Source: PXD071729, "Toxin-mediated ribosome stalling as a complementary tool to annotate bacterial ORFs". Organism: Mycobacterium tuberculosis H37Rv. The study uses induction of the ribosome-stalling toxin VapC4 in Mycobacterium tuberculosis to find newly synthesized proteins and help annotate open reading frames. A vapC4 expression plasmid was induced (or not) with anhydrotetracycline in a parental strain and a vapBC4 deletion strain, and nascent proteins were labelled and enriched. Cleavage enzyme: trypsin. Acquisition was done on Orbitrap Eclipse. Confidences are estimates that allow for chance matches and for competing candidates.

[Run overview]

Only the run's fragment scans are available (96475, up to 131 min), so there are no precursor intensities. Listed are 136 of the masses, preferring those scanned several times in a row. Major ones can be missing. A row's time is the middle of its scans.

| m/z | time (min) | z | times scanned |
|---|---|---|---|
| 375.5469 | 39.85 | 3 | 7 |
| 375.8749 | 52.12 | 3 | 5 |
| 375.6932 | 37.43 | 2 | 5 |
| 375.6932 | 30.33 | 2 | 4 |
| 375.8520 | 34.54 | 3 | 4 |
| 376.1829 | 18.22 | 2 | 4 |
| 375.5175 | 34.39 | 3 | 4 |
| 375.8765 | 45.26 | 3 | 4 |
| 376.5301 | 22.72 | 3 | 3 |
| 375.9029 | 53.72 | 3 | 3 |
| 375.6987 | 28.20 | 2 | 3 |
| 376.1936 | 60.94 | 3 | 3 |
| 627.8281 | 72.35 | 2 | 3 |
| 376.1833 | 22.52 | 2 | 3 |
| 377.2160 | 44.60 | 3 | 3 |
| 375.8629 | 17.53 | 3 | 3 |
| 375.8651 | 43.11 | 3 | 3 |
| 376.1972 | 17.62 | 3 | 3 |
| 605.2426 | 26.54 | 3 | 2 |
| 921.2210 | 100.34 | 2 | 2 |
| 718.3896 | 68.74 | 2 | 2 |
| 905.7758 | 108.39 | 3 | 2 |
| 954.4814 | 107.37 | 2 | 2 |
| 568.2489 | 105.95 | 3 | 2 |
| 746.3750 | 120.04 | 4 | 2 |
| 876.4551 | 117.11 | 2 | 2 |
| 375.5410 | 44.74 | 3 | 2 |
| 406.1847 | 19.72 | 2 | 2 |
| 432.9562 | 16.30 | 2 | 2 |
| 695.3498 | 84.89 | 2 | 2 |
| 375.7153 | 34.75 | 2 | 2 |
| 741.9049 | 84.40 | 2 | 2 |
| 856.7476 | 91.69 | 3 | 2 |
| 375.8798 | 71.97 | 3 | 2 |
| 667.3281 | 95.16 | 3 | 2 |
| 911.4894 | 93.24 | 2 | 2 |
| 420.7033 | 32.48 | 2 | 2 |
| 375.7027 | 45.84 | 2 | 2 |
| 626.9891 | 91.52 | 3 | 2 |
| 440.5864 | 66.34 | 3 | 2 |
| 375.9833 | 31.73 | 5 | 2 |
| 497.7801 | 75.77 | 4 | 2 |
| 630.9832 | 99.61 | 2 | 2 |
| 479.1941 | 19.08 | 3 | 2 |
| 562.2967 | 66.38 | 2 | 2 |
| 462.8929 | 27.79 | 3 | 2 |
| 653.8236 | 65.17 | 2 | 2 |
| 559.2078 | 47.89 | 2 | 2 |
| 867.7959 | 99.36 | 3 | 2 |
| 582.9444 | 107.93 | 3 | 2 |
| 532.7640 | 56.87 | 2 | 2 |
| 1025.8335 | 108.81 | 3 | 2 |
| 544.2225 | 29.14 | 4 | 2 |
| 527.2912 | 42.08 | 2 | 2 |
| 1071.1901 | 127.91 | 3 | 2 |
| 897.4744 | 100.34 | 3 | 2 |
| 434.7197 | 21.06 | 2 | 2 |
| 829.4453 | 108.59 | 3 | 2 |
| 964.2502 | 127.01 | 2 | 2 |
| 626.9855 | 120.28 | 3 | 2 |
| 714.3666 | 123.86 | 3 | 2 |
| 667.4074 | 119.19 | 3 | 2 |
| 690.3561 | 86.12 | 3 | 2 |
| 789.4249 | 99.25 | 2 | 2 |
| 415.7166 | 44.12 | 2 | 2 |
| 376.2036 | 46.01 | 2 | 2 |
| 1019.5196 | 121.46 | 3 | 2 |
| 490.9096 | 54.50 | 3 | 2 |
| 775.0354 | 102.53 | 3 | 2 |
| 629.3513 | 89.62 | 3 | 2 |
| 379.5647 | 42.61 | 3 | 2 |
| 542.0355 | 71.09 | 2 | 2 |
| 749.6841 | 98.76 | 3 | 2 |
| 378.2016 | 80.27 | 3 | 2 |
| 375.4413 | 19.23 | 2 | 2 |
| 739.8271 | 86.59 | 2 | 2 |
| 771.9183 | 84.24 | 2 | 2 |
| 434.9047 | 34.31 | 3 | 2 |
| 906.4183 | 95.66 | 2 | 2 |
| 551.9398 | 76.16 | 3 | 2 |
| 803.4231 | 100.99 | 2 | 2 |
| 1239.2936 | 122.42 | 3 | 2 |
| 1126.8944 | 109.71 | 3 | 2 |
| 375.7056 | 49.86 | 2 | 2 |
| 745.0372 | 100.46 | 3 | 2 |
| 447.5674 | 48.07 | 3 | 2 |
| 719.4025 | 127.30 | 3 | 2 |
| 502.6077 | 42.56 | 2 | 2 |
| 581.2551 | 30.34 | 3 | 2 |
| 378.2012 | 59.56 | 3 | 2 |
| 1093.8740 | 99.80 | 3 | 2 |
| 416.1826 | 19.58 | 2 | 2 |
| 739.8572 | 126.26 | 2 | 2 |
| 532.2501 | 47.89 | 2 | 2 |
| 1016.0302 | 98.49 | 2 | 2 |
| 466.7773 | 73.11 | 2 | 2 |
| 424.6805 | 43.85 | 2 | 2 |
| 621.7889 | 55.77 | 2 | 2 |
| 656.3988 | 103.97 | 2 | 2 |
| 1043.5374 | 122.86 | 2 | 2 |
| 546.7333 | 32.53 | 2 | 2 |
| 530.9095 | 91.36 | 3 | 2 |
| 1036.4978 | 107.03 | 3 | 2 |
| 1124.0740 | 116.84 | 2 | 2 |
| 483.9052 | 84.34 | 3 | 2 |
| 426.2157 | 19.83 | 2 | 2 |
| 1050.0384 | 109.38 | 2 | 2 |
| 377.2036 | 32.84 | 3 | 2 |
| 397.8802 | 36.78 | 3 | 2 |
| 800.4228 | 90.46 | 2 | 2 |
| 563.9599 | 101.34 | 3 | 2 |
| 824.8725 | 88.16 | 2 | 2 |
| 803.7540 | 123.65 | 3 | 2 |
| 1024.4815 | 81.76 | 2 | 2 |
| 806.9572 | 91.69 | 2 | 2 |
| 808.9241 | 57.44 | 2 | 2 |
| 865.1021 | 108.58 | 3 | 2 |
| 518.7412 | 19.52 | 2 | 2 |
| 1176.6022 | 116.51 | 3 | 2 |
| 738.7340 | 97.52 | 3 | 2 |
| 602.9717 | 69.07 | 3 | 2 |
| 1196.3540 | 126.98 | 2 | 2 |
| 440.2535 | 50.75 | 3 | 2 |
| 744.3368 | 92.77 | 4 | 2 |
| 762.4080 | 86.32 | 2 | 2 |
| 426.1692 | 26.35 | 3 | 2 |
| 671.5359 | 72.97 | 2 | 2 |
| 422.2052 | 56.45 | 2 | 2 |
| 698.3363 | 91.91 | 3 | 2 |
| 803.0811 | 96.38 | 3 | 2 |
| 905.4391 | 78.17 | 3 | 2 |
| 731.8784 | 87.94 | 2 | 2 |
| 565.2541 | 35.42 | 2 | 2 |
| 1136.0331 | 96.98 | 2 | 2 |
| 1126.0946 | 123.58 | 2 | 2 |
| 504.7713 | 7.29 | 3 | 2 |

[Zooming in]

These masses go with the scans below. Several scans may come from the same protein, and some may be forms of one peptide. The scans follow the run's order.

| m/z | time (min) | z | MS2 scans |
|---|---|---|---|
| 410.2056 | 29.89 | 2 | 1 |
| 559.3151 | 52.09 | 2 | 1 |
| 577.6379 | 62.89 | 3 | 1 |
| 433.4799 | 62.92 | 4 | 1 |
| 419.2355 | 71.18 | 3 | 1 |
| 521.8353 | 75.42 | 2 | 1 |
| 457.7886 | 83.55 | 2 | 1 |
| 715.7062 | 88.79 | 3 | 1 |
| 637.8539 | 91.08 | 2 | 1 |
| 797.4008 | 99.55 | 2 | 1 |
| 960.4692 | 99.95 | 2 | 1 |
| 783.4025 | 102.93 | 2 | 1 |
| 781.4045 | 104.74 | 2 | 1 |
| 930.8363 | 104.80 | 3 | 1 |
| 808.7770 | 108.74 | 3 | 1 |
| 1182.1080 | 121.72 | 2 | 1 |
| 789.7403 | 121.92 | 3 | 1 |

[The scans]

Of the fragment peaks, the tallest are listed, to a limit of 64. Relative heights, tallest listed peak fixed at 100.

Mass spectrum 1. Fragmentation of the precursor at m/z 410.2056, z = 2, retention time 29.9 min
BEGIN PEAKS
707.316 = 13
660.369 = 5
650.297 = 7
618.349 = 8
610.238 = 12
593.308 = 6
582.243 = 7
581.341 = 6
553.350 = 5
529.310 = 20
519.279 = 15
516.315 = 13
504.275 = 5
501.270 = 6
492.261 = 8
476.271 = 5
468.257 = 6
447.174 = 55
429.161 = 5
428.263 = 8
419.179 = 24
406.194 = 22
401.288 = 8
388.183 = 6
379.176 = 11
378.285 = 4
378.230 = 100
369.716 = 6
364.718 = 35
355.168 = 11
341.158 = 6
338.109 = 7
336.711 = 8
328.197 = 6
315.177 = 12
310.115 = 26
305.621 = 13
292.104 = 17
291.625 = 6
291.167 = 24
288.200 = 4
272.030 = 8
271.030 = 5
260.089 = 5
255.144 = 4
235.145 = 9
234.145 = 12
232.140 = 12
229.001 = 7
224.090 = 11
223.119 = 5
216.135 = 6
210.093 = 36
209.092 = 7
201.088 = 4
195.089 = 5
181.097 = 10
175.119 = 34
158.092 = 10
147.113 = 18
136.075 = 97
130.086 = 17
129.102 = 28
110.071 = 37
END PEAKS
Proposed sequence: EPTLM[+15.9949]GR (fairly high)
From: Probable transcriptional regulatory protein (Possibly TetR-family) (Rv0144, P96821)
Annotated peaks: {"158.092": "y1-NH3", "175.119": "y1", "209.092": "b2-H2O", "232.140": "y2", "315.177": "y3-CH4SO", "379.176": "y3", "428.263": "y4-CH4SO", "492.261": "y4", "529.310": "y5-CH4SO", "593.308": "y5"}

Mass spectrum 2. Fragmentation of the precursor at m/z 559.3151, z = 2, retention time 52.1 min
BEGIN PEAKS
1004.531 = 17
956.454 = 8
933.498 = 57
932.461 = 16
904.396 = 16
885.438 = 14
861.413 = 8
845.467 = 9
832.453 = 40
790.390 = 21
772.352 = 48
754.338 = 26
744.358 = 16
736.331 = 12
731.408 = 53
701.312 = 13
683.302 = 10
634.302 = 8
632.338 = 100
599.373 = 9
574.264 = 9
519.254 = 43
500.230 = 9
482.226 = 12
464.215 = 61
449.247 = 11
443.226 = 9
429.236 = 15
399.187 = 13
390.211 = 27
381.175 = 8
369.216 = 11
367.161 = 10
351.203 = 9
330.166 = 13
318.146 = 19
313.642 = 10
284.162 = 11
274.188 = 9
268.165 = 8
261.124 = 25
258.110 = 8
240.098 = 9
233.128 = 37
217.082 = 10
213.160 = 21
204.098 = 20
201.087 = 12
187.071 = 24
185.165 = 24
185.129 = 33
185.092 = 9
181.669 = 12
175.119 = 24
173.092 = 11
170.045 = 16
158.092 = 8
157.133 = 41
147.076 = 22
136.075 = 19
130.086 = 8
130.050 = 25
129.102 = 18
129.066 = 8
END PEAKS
Proposed sequence: LATTVLESQR (high)
From: Probable transcriptional regulatory protein (Possibly TetR-family) (Rv0144, P96821)
Annotated peaks: {"157.133": "a2", "158.092": "y1-NH3", "175.119": "y1", "185.129": "b2", "268.165": "b3-H2O", "330.166": "int(LES)", "369.216": "b4-H2O", "390.211": "y3", "429.236": "int(VLES)", "519.254": "y4", "599.373": "b6", "632.338": "y5", "731.408": "y6", "832.453": "y7", "933.498": "y8", "1004.531": "y9"}

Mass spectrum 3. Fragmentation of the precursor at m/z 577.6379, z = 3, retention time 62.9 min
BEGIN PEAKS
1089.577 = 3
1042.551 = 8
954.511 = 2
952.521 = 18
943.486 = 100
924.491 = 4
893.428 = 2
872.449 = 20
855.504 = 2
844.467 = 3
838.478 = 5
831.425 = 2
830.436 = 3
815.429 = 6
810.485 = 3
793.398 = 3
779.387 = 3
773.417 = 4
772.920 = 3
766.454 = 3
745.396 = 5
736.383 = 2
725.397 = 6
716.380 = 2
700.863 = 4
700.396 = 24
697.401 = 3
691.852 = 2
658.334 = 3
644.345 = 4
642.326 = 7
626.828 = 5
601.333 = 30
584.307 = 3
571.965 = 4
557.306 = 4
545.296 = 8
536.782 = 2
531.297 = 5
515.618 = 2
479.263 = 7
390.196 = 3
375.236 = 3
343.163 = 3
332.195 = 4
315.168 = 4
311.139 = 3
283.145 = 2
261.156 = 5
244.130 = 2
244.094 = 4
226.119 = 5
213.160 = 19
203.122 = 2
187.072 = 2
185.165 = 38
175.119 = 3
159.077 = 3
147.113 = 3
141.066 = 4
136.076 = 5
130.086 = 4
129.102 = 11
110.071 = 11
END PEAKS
Proposed sequence: ADLTRPAINHYFANK (high)
From: Probable transcriptional regulatory protein (Possibly TetR-family) (Rv0144, P96821)
Annotated peaks: {"110.071": "imm H", "129.102": "y1-H2O", "130.086": "y1-NH3", "136.076": "imm Y", "147.113": "y1", "159.077": "a2", "187.072": "b2", "244.130": "y2-NH3", "261.156": "y2", "315.168": "y3-NH3", "332.195": "y3", "390.196": "y6++", "479.263": "y4", "515.618": "y13+++", "536.782": "b10-NH3++", "545.296": "b10++", "557.306": "b5", "571.965": "parent-NH3+++", "626.828": "b11++", "642.326": "y5", "691.852": "b12-NH3++", "697.401": "a7", "716.380": "y12++", "725.397": "b7", "772.920": "y13++", "773.417": "y13++ isotope", "779.387": "y6", "810.485": "a8", "830.436": "y14++", "838.478": "b8", "893.428": "y7", "952.521": "b9", "1089.577": "b10"}
Probably co-isolated: IVAGDVPESLR [z=2] - y1 175.119, b2 213.160, y3 375.236, y5 601.333, y6 700.396, y7 815.429, y8 872.449, y9 943.486, y10 1042.551

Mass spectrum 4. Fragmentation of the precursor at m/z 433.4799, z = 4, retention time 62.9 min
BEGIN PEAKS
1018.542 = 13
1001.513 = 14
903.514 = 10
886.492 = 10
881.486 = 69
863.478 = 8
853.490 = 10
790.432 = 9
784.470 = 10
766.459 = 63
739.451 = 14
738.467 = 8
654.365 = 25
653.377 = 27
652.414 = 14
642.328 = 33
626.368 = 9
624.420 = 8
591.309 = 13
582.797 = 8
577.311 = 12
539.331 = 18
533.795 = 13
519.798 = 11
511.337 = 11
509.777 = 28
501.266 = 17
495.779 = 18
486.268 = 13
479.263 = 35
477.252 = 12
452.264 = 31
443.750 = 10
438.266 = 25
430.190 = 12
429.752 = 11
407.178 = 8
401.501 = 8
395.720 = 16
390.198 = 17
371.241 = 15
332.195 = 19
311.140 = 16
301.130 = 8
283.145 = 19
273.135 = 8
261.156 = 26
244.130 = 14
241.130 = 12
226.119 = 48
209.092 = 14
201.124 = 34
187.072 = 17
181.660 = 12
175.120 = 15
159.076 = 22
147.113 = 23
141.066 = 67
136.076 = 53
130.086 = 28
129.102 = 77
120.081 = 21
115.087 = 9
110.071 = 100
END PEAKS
The same neutral mass as scan 3, at another charge and at about the same time. Recurring here: that scan's b2, y1, y2, y3, y4, y5 and y6++.
Proposed sequence: ADLTRPAINHYFANK (high)
From: Probable transcriptional regulatory protein (Possibly TetR-family) (Rv0144, P96821)
Annotated peaks: {"110.071": "imm H", "120.081": "imm F", "129.102": "y1-H2O", "130.086": "y1-NH3", "136.076": "imm Y", "147.113": "y1", "159.076": "a2", "187.072": "b2", "244.130": "y2-NH3", "261.156": "y2", "332.195": "y3", "371.241": "int(LTR)", "390.198": "y6++", "479.263": "y4", "486.268": "int(DLTR)", "626.368": "a6", "642.328": "y5", "654.365": "b6"}

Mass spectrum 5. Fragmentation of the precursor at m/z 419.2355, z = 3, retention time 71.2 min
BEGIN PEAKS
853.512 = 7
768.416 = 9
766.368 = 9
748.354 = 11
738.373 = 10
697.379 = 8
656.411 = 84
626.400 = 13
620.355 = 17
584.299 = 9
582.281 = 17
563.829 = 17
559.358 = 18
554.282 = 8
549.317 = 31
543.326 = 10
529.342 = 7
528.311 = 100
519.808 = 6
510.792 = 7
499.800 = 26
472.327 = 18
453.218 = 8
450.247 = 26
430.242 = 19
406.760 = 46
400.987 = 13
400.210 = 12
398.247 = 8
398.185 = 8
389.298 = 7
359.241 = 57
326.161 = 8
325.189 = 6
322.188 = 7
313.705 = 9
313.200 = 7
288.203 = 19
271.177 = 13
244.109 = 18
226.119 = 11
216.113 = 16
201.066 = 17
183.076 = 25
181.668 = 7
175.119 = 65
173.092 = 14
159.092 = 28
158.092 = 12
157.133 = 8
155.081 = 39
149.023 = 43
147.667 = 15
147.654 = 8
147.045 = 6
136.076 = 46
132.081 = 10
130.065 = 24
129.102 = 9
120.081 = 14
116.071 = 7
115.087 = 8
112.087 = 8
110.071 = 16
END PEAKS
Proposed sequence: EAGWRPSIALR (high)
From: GDP-L-fucose synthase (epiA, P71791)
Annotated peaks: {"112.087": "imm R-NH3", "158.092": "y1-NH3", "159.092": "imm W", "173.092": "a2", "175.119": "y1", "183.076": "b2-H2O", "216.113": "int(GW-CO)", "244.109": "int(GW)", "271.177": "y2-NH3", "288.203": "y2", "359.241": "y3", "398.247": "y7-NH3++", "400.210": "int(GWR)", "406.760": "y7++", "472.327": "y4", "499.800": "y8++", "528.311": "y9++", "559.358": "y5", "563.829": "y10++", "582.281": "b5-H2O", "656.411": "y6", "766.368": "b7-H2O"}

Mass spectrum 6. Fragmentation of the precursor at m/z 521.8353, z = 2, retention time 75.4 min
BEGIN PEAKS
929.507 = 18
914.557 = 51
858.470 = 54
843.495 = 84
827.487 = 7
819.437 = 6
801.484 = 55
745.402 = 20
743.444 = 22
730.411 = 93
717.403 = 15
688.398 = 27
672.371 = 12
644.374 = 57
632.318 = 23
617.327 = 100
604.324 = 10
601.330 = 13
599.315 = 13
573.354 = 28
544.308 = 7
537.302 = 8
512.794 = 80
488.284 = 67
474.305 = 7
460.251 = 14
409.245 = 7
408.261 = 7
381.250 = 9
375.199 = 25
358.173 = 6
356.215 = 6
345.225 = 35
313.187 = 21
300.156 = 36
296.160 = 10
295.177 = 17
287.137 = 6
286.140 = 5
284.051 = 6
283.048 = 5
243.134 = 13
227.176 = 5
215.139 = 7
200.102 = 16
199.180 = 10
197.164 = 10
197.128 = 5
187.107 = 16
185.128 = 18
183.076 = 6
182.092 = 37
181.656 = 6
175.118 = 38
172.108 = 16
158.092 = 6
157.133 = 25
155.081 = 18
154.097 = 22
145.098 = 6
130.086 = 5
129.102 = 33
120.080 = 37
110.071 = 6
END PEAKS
Proposed sequence: KLLDVSVLR (fairly high)
From: GDP-L-fucose synthase (epiA, P71791)
Annotated peaks: {"158.092": "y1-NH3", "175.118": "y1", "474.305": "y4", "688.398": "y6", "801.484": "y7", "914.557": "y8"}
Probably co-isolated: LADVALDIGR [z=2] - b2 185.128, b3 300.156, y3 345.225, y4 460.251, y6 644.374, y7 743.444, y8 858.470, y9 929.507

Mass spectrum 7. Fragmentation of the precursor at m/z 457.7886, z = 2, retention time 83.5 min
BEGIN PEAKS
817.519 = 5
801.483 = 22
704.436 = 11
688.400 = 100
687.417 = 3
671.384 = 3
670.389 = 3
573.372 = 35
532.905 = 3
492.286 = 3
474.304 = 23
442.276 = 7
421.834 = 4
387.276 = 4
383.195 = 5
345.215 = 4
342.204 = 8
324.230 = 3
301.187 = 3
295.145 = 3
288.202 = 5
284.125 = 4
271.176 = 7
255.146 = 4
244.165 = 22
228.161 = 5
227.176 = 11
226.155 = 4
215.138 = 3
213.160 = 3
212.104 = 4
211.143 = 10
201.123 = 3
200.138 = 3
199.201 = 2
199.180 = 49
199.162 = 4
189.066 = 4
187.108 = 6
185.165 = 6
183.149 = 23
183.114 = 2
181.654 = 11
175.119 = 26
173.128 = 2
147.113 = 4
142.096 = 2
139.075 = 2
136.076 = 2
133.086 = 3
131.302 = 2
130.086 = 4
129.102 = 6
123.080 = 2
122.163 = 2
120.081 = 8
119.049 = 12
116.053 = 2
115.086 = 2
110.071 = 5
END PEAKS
Relative to scan 6, this peptide measures about 128.09 Da lighter. Recurring here: that scan's y1, y4, y6 and y7.
Proposed sequence: LLDVSVLR (high)
From: GDP-L-fucose synthase (epiA, P71791)
Annotated peaks: {"175.119": "y1", "185.165": "int(VL-CO)", "187.108": "int(VS)", "199.180": "a2", "213.160": "int(VL)", "227.176": "b2", "271.176": "y2-NH3", "288.202": "y2", "342.204": "b3", "474.304": "y4", "573.372": "y5", "670.389": "y6-H2O", "688.400": "y6", "801.483": "y7"}

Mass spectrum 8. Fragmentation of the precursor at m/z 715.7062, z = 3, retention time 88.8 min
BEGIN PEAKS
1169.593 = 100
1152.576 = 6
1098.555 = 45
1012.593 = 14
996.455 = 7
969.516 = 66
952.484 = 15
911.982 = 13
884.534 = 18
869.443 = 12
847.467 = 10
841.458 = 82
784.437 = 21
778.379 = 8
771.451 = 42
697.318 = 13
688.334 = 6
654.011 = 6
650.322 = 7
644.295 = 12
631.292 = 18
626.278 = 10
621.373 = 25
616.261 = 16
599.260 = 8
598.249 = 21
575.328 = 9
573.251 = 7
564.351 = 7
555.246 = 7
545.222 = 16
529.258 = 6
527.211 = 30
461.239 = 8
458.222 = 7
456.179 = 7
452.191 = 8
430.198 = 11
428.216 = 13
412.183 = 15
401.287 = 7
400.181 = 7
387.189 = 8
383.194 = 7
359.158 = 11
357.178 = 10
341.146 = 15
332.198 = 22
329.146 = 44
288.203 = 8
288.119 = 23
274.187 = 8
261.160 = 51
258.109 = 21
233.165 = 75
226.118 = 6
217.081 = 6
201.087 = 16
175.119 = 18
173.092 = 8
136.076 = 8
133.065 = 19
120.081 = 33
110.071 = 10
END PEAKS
Proposed sequence: GAGHEVVC[+57.0215]VSHQLPVWTLR (high)
From: Uncharacterized protein Rv0525 (Rv0525, O06391) (or a close relative)
Annotated peaks: {"110.071": "imm H", "175.119": "y1", "288.203": "y2", "452.191": "b5", "575.328": "y4", "631.292": "b12++", "650.322": "b7", "654.011": "y16+++", "771.451": "y6", "847.467": "y14++", "884.534": "y7", "911.982": "y15++", "996.455": "b10", "1012.593": "y8"}
Probably co-isolated: FLAEQGYGYIIR [z=2] - b2 261.160, b3 332.198, y3 401.287, b4 461.239, y4 564.351, y5 621.373, y6 784.437, y7 841.458, y8 969.516, y9 1098.555, y10 1169.593

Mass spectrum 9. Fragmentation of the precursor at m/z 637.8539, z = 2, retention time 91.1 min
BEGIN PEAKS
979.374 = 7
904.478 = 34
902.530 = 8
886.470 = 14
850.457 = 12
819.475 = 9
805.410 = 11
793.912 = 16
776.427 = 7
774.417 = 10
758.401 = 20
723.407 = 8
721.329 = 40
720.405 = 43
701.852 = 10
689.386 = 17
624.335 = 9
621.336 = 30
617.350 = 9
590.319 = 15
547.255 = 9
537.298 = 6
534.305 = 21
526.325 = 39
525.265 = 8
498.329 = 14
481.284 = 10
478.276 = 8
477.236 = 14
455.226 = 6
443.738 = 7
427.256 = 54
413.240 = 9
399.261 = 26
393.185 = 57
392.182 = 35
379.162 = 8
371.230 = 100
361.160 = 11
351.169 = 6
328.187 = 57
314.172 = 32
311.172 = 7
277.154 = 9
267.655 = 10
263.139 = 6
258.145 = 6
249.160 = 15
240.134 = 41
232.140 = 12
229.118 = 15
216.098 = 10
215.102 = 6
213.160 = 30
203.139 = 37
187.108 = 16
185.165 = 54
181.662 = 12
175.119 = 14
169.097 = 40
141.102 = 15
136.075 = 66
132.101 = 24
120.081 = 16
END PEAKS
Proposed sequence: LVDVVYSQPAAL (high)
From: Uncharacterized protein Rv0525 (Rv0525, O06391) (or a close relative)
Annotated peaks: {"132.101": "y1", "136.075": "imm Y", "141.102": "int(PA-CO)", "169.097": "int(PA)", "185.165": "a2", "187.108": "int(VD-CO)", "203.139": "y2", "213.160": "b2", "215.102": "int(VD)", "216.098": "int(SQ)", "240.134": "int(PAA)", "263.139": "int(VY)", "314.172": "int(VDV)", "328.187": "b3", "371.230": "y4", "379.162": "int(YSQ)", "399.261": "a4", "413.240": "int(VDVV)", "427.256": "b4", "477.236": "int(DVVY)", "498.329": "a5", "526.325": "b5", "689.386": "b6", "776.427": "b7", "886.470": "b8-H2O", "904.478": "b8"}
Probably co-isolated: GMSGLEDSSDLVVSPYVR [z=3] - y1 175.119, y4 534.305, y5 621.336, y6 720.405, y7 819.475, b10 979.374

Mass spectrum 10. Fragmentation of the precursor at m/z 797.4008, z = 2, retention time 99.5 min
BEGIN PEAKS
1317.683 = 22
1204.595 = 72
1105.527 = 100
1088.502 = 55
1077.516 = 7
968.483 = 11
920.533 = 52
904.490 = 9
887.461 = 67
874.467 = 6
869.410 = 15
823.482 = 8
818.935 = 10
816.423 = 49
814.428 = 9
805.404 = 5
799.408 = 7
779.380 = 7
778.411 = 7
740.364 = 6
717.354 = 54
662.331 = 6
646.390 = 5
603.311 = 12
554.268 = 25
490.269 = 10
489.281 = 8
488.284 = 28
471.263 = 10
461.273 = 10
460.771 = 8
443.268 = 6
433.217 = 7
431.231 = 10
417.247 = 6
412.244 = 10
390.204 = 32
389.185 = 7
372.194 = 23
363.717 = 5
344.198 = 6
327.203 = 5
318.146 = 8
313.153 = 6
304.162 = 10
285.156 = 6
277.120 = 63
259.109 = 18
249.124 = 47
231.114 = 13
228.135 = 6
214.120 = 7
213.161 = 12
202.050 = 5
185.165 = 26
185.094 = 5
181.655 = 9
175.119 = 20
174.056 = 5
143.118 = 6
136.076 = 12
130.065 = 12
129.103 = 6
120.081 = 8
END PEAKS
Proposed sequence: EFLVW[+31.9898]AVNDAIER (fairly high)
From: Probable transcriptional regulatory protein (Possibly TetR-family) (Rv0144, P96821)
Annotated peaks: {"120.081": "imm F", "175.119": "y1", "185.165": "int(LV-CO)", "213.161": "int(LV)", "214.120": "int(VN)", "249.124": "a2", "259.109": "b2-H2O", "277.120": "b2", "285.156": "int(AVN)", "304.162": "y2", "318.146": "int(VW[+31.9898])", "372.194": "b3-H2O", "389.185": "int(VW[+31.9898]A)", "390.204": "b3", "417.247": "y3", "431.231": "int(LVW[+31.9898])", "471.263": "b4-H2O", "488.284": "y4", "603.311": "y5", "717.354": "y6", "816.423": "y7", "887.461": "y8", "1088.502": "b9-H2O", "1105.527": "y9", "1204.595": "y10", "1317.683": "y11"}

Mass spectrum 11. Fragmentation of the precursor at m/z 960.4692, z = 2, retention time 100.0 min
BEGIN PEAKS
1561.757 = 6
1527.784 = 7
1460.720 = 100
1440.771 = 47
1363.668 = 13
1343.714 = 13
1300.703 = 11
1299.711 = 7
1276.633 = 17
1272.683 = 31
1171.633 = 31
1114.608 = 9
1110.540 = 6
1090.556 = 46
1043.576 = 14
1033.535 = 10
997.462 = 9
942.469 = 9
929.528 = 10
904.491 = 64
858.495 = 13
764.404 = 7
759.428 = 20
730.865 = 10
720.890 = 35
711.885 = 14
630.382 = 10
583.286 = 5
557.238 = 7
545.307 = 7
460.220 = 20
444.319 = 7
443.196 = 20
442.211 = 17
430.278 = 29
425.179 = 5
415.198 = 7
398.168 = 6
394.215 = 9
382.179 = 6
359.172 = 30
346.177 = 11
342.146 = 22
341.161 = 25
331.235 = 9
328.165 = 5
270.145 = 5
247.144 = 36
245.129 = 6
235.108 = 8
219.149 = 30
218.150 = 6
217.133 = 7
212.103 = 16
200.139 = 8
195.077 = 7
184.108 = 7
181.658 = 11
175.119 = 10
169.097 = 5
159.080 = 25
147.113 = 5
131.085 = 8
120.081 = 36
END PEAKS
Proposed sequence: NPFTPSWGEPYVDIAAR (high)
From: Uncharacterized protein Rv0525 (Rv0525, O06391) (or a close relative)
Annotated peaks: {"120.081": "imm F", "175.119": "y1", "184.108": "a2", "195.077": "b2-NH3", "212.103": "b2", "217.133": "int(PF-CO)", "245.129": "int(PF)", "328.165": "int(PFT-H2O)", "341.161": "b3-H2O", "342.146": "b3-NH3", "346.177": "int(PFT)", "359.172": "b3", "430.278": "y4", "442.211": "b4-H2O", "443.196": "b4-NH3", "460.220": "b4", "545.307": "y5", "557.238": "int(PSWGE)", "730.865": "y13++", "904.491": "y8", "1033.535": "y9", "1090.556": "y10", "1276.633": "y11", "1363.668": "y12", "1460.720": "y13", "1561.757": "y14"}
Probably co-isolated: VFFSPATGANAVEGEILAK [z=2] - y1 147.113, y2 218.150, b2 247.144, y3 331.235, b3 394.215, y4 444.319, y6 630.382, y7 759.428, y8 858.495, y9 929.528, y10 1043.576, y11 1114.608, y12 1171.633, y13 1272.683, y14 1343.714, y15 1440.771

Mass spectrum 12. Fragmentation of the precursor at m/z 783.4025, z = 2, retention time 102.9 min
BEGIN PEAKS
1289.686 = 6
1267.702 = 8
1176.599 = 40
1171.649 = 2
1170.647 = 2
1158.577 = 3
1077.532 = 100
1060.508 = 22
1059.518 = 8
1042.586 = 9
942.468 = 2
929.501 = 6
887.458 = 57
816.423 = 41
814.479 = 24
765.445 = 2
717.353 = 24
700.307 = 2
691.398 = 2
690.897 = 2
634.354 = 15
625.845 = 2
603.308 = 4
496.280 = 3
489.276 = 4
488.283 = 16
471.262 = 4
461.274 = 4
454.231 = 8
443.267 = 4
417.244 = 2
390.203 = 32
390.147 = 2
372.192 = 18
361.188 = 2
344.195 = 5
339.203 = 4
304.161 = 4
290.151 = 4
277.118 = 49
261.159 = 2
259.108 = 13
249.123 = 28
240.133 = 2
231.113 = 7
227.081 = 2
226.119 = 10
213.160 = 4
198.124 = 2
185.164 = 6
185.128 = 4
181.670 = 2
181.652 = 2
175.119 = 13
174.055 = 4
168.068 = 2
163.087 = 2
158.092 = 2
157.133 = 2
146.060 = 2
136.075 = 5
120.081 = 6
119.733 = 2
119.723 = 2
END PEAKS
Against scan 10, the neutral mass is about 28.00 Da lighter. The peaks in common include scan 10's y1, y2, y3, y4, y5, y6, y7 and y8. Moved by the same mass: that scan's y9 to 1077.532, y10 to 1176.599, y11 to 1289.686.
Proposed sequence: EFLVW[+3.9949]AVNDAIER (fairly high)
From: Probable transcriptional regulatory protein (Possibly TetR-family) (Rv0144, P96821)
Annotated peaks: {"120.081": "imm F", "157.133": "int(AI-CO)", "158.092": "y1-NH3", "175.119": "y1", "185.128": "int(AI)", "185.164": "int(LV-CO)", "213.160": "int(LV)", "249.123": "a2", "259.108": "b2-H2O", "261.159": "int(FL)", "277.118": "b2", "290.151": "int(VW[+3.9949])", "304.161": "y2", "361.188": "int(VW[+3.9949]A)", "372.192": "b3-H2O", "390.203": "b3", "417.244": "y3", "461.274": "a4", "471.262": "b4-H2O", "488.283": "y4", "489.276": "b4", "603.308": "y5", "717.353": "y6", "816.423": "y7", "887.458": "y8", "1059.518": "y9-H2O", "1060.508": "b9-H2O", "1077.532": "y9", "1176.599": "y10", "1289.686": "y11"}

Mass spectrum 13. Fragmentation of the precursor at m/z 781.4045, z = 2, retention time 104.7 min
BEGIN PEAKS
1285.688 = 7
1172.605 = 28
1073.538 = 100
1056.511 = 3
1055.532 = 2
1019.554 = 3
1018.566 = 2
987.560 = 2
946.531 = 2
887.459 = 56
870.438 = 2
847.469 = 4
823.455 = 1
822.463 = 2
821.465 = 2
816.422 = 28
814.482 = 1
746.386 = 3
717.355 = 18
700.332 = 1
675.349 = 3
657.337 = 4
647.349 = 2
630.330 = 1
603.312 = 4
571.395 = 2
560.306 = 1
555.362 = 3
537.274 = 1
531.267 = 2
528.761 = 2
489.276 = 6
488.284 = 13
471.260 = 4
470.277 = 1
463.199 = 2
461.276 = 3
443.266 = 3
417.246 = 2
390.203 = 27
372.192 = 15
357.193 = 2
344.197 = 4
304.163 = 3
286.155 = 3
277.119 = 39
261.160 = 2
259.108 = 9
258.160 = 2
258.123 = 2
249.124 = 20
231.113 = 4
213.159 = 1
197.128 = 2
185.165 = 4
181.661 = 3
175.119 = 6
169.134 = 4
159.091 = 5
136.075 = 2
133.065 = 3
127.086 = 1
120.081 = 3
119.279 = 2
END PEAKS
Compared with scan 12, this peptide measures about 4.00 Da lighter. The peaks in common include that scan's y1, y2, y3, y4, y5, y6, y7 and y8. Moved by the same mass: scan 12's y9 to 1073.538, y10 to 1172.605, y11 to 1285.688.
Proposed sequence: EFLVWAVNDAIER (high)
From: Probable transcriptional regulatory protein (Possibly TetR-family) (Rv0144, P96821)
Annotated peaks: {"120.081": "imm F", "159.091": "imm W", "175.119": "y1", "185.165": "int(LV-CO)", "213.159": "int(LV)", "249.124": "a2", "258.123": "int(WA)", "259.108": "b2-H2O", "261.160": "int(FL)", "277.119": "b2", "286.155": "y2-H2O", "304.163": "y2", "357.193": "int(VWA)", "372.192": "b3-H2O", "390.203": "b3", "417.246": "y3", "461.276": "a4", "470.277": "y4-H2O", "471.260": "b4-H2O", "488.284": "y4", "489.276": "b4", "528.761": "y9-NH3++", "537.274": "y9++", "603.312": "y5", "657.337": "b5-H2O", "675.349": "b5", "700.332": "y6-NH3", "717.355": "y6", "746.386": "b6", "816.422": "y7", "870.438": "y8-NH3", "887.459": "y8", "1055.532": "y9-H2O", "1056.511": "b9-H2O", "1073.538": "y9", "1172.605": "y10", "1285.688": "y11"}

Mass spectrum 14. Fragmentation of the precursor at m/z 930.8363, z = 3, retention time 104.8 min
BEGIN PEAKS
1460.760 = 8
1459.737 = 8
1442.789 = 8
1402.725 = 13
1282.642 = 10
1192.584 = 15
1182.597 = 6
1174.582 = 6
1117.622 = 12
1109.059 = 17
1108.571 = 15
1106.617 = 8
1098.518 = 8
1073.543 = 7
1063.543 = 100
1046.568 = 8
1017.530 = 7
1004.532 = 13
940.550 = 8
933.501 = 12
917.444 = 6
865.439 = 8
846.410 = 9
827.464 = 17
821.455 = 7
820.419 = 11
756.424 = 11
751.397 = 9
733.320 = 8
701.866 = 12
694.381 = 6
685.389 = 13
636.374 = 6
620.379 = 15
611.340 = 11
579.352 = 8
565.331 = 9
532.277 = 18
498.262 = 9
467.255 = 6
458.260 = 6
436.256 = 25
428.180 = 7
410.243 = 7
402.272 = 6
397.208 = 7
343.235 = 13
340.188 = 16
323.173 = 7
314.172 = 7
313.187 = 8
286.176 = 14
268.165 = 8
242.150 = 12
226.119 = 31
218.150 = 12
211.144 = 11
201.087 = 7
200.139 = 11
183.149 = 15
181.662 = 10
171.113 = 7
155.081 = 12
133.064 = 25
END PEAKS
Proposed sequence: LAPQPIPESALLTGPLEPTNDAYAIAK (high)
From: GDP-L-fucose synthase (epiA, P71791)
Annotated peaks: {"200.139": "y2-H2O", "218.150": "y2", "268.165": "int(GPL)", "323.173": "int(PQP)", "340.188": "int(IPE)", "397.208": "int(GPLE)", "402.272": "y4", "410.243": "b4", "428.180": "int(PTND)", "436.256": "int(PQPI)", "532.277": "y10++", "565.331": "y5", "611.340": "int(PESALL)", "620.379": "b6", "636.374": "y6", "701.866": "y13++", "751.397": "y7", "865.439": "y8", "933.501": "b9", "1004.532": "b10", "1063.543": "y10", "1117.622": "b11", "1174.582": "y11-H2O", "1192.584": "y11", "1402.725": "y13", "1459.737": "y14"}
Probably co-isolated: NLPAGHGLNAQTGVYEDLLAAGVADPVK [z=3] - y3 343.235, y4 458.260, y7 685.389, y8 756.424, y9 827.464, y10 940.550, b11 1073.543, y14 1460.760

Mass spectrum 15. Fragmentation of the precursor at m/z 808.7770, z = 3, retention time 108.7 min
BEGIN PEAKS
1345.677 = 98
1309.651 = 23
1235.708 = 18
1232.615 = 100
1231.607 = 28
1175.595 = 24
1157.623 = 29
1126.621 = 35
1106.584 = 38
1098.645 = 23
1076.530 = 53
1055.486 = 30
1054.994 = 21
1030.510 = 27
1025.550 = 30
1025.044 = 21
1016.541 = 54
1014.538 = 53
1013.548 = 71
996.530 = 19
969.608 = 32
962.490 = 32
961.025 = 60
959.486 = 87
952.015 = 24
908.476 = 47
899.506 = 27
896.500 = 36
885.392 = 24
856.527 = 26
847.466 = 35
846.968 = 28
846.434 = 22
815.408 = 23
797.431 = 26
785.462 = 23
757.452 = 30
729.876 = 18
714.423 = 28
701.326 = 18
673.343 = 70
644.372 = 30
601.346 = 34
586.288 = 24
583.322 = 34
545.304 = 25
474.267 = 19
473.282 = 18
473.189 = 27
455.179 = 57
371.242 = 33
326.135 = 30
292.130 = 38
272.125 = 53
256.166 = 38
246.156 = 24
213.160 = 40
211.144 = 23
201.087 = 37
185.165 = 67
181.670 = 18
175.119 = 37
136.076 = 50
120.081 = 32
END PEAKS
Proposed sequence: VLYQEVVEQTHELVIVAGIER (high)
From: Probable transcriptional regulatory protein (Possibly TetR-family) (Rv0144, P96821)
Annotated peaks: {"136.076": "imm Y", "175.119": "y1", "185.165": "a2", "213.160": "b2", "474.267": "y4", "545.304": "y5", "644.372": "y6", "757.452": "y7", "797.431": "y14++", "846.968": "y15++", "847.466": "y15++ isotope", "856.527": "y8", "896.500": "y16++", "952.015": "y17-H2O++", "961.025": "y17++", "969.608": "y9", "1016.541": "y18-NH3++", "1025.044": "y18++", "1025.550": "y18++ isotope", "1098.645": "y10", "1106.584": "y19++", "1235.708": "y11", "1309.651": "b11-NH3"}

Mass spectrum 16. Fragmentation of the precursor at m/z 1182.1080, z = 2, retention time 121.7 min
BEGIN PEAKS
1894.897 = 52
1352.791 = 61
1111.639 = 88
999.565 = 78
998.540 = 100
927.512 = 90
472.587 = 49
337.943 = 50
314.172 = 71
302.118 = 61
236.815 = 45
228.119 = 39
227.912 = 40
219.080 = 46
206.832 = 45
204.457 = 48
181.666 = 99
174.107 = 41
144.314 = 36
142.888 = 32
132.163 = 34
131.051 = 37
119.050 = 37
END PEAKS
Proposed sequence: M[+15.9949]ATITDSFQQLLAGTLWRPPT (fairly high)
From: Probable transcriptional regulatory protein (Possibly TetR-family) (Rv0144, P96821)
Annotated peaks: {"219.080": "b2", "302.118": "b3-H2O", "314.172": "y3", "927.512": "y8", "998.540": "y9", "1111.639": "y10", "1352.791": "y12"}

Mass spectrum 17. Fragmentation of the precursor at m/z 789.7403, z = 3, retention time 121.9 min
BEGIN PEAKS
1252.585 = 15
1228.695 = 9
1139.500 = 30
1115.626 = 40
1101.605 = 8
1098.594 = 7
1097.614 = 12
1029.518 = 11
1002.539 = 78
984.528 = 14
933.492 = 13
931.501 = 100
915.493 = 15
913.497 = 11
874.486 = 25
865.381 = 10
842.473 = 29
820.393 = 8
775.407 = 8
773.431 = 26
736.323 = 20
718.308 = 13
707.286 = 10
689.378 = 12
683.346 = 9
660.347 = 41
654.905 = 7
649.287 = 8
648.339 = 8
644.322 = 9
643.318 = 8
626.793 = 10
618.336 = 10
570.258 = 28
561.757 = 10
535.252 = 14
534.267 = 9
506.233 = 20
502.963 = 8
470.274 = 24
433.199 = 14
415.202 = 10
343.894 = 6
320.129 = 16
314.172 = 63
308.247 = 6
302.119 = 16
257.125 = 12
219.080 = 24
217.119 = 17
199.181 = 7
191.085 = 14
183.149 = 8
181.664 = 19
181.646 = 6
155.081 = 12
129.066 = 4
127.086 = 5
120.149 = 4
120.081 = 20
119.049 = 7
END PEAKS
Against scan 16, this peptide measures about 4.00 Da heavier. The peaks in common include that scan's b2 and y3. Shifted by that mass: that scan's y8 to 931.501, y9 to 1002.539, y10 to 1115.626.
Proposed sequence: M[+15.9949]ATITDSFQQLLAGTLW[+3.9949]RPPT (fairly high)
From: Probable transcriptional regulatory protein (Possibly TetR-family) (Rv0144, P96821)
Annotated peaks: {"120.081": "imm F", "129.066": "int(AG)", "155.081": "b2-CH4SO", "191.085": "a2", "217.119": "y2", "219.080": "b2", "257.125": "int(QQ)", "302.119": "b3-H2O", "314.172": "y3", "320.129": "b3", "415.202": "b4-H2O", "470.274": "y4", "534.267": "b5", "643.318": "y5-NH3", "649.287": "b6", "660.347": "y5", "718.308": "b7-H2O", "736.323": "b7", "773.431": "y6", "865.381": "b8-H2O", "874.486": "y7", "913.497": "y8-H2O", "931.501": "y8", "984.528": "y9-H2O", "1002.539": "y9", "1097.614": "y10-H2O", "1098.594": "y10-NH3", "1115.626": "y10", "1139.500": "b10", "1228.695": "y11", "1252.585": "b11"}

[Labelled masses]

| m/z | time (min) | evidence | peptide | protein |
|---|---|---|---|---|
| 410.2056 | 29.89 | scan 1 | EPTLM[+15.9949]GR | Probable transcriptional regulatory protein (Possibly TetR-family) (P96821) |
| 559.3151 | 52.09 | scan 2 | LATTVLESQR | Probable transcriptional regulatory protein (Possibly TetR-family) (P96821) |
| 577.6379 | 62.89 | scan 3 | ADLTRPAINHYFANK | Probable transcriptional regulatory protein (Possibly TetR-family) (P96821) |
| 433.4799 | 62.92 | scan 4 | ADLTRPAINHYFANK | Probable transcriptional regulatory protein (Possibly TetR-family) (P96821) |
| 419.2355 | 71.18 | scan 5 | EAGWRPSIALR | epiA |
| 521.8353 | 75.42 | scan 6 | KLLDVSVLR | epiA |
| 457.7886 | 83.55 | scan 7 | LLDVSVLR | epiA |
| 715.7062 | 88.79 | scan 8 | GAGHEVVC[+57.0215]VSHQLPVWTLR | Rv0525 (or a close relative) |
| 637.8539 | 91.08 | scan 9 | LVDVVYSQPAAL | Rv0525 (or a close relative) |
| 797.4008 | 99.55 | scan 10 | EFLVW[+31.9898]AVNDAIER | Probable transcriptional regulatory protein (Possibly TetR-family) (P96821) |
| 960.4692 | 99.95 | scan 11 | NPFTPSWGEPYVDIAAR | Rv0525 (or a close relative) |
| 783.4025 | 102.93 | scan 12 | EFLVW[+3.9949]AVNDAIER | Probable transcriptional regulatory protein (Possibly TetR-family) (P96821) |
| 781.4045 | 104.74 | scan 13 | EFLVWAVNDAIER | Probable transcriptional regulatory protein (Possibly TetR-family) (P96821) |
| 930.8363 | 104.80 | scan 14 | LAPQPIPESALLTGPLEPTNDAYAIAK | epiA |
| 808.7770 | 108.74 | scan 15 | VLYQEVVEQTHELVIVAGIER | Probable transcriptional regulatory protein (Possibly TetR-family) (P96821) |
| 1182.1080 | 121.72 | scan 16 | M[+15.9949]ATITDSFQQLLAGTLWRPPT | Probable transcriptional regulatory protein (Possibly TetR-family) (P96821) |
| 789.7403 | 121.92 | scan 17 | M[+15.9949]ATITDSFQQLLAGTLW[+3.9949]RPPT | Probable transcriptional regulatory protein (Possibly TetR-family) (P96821) |

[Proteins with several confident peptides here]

- Scans 1, 2, 3, 4, 10, 12, 13, 15, 16 and 17: 6 peptides of Probable transcriptional regulatory protein (Possibly TetR-family) (Rv0144, P96821). These scans cover residues 118-132, 134-154, 158-164, 186-195, 212-224 and 260-280 of its 280 residues.
- Scans 5, 6, 7 and 14: 4 peptides of GDP-L-fucose synthase (epiA, P71791). These scans cover residues 124-150 and 284-303 of its 322 residues.
- Scans 8, 9 and 11: 3 peptides of Uncharacterized protein Rv0525 (Rv0525, O06391). These scans cover residues 113-129, 141-159 and 191-202 of its 202 residues. Each could also come from a close relative.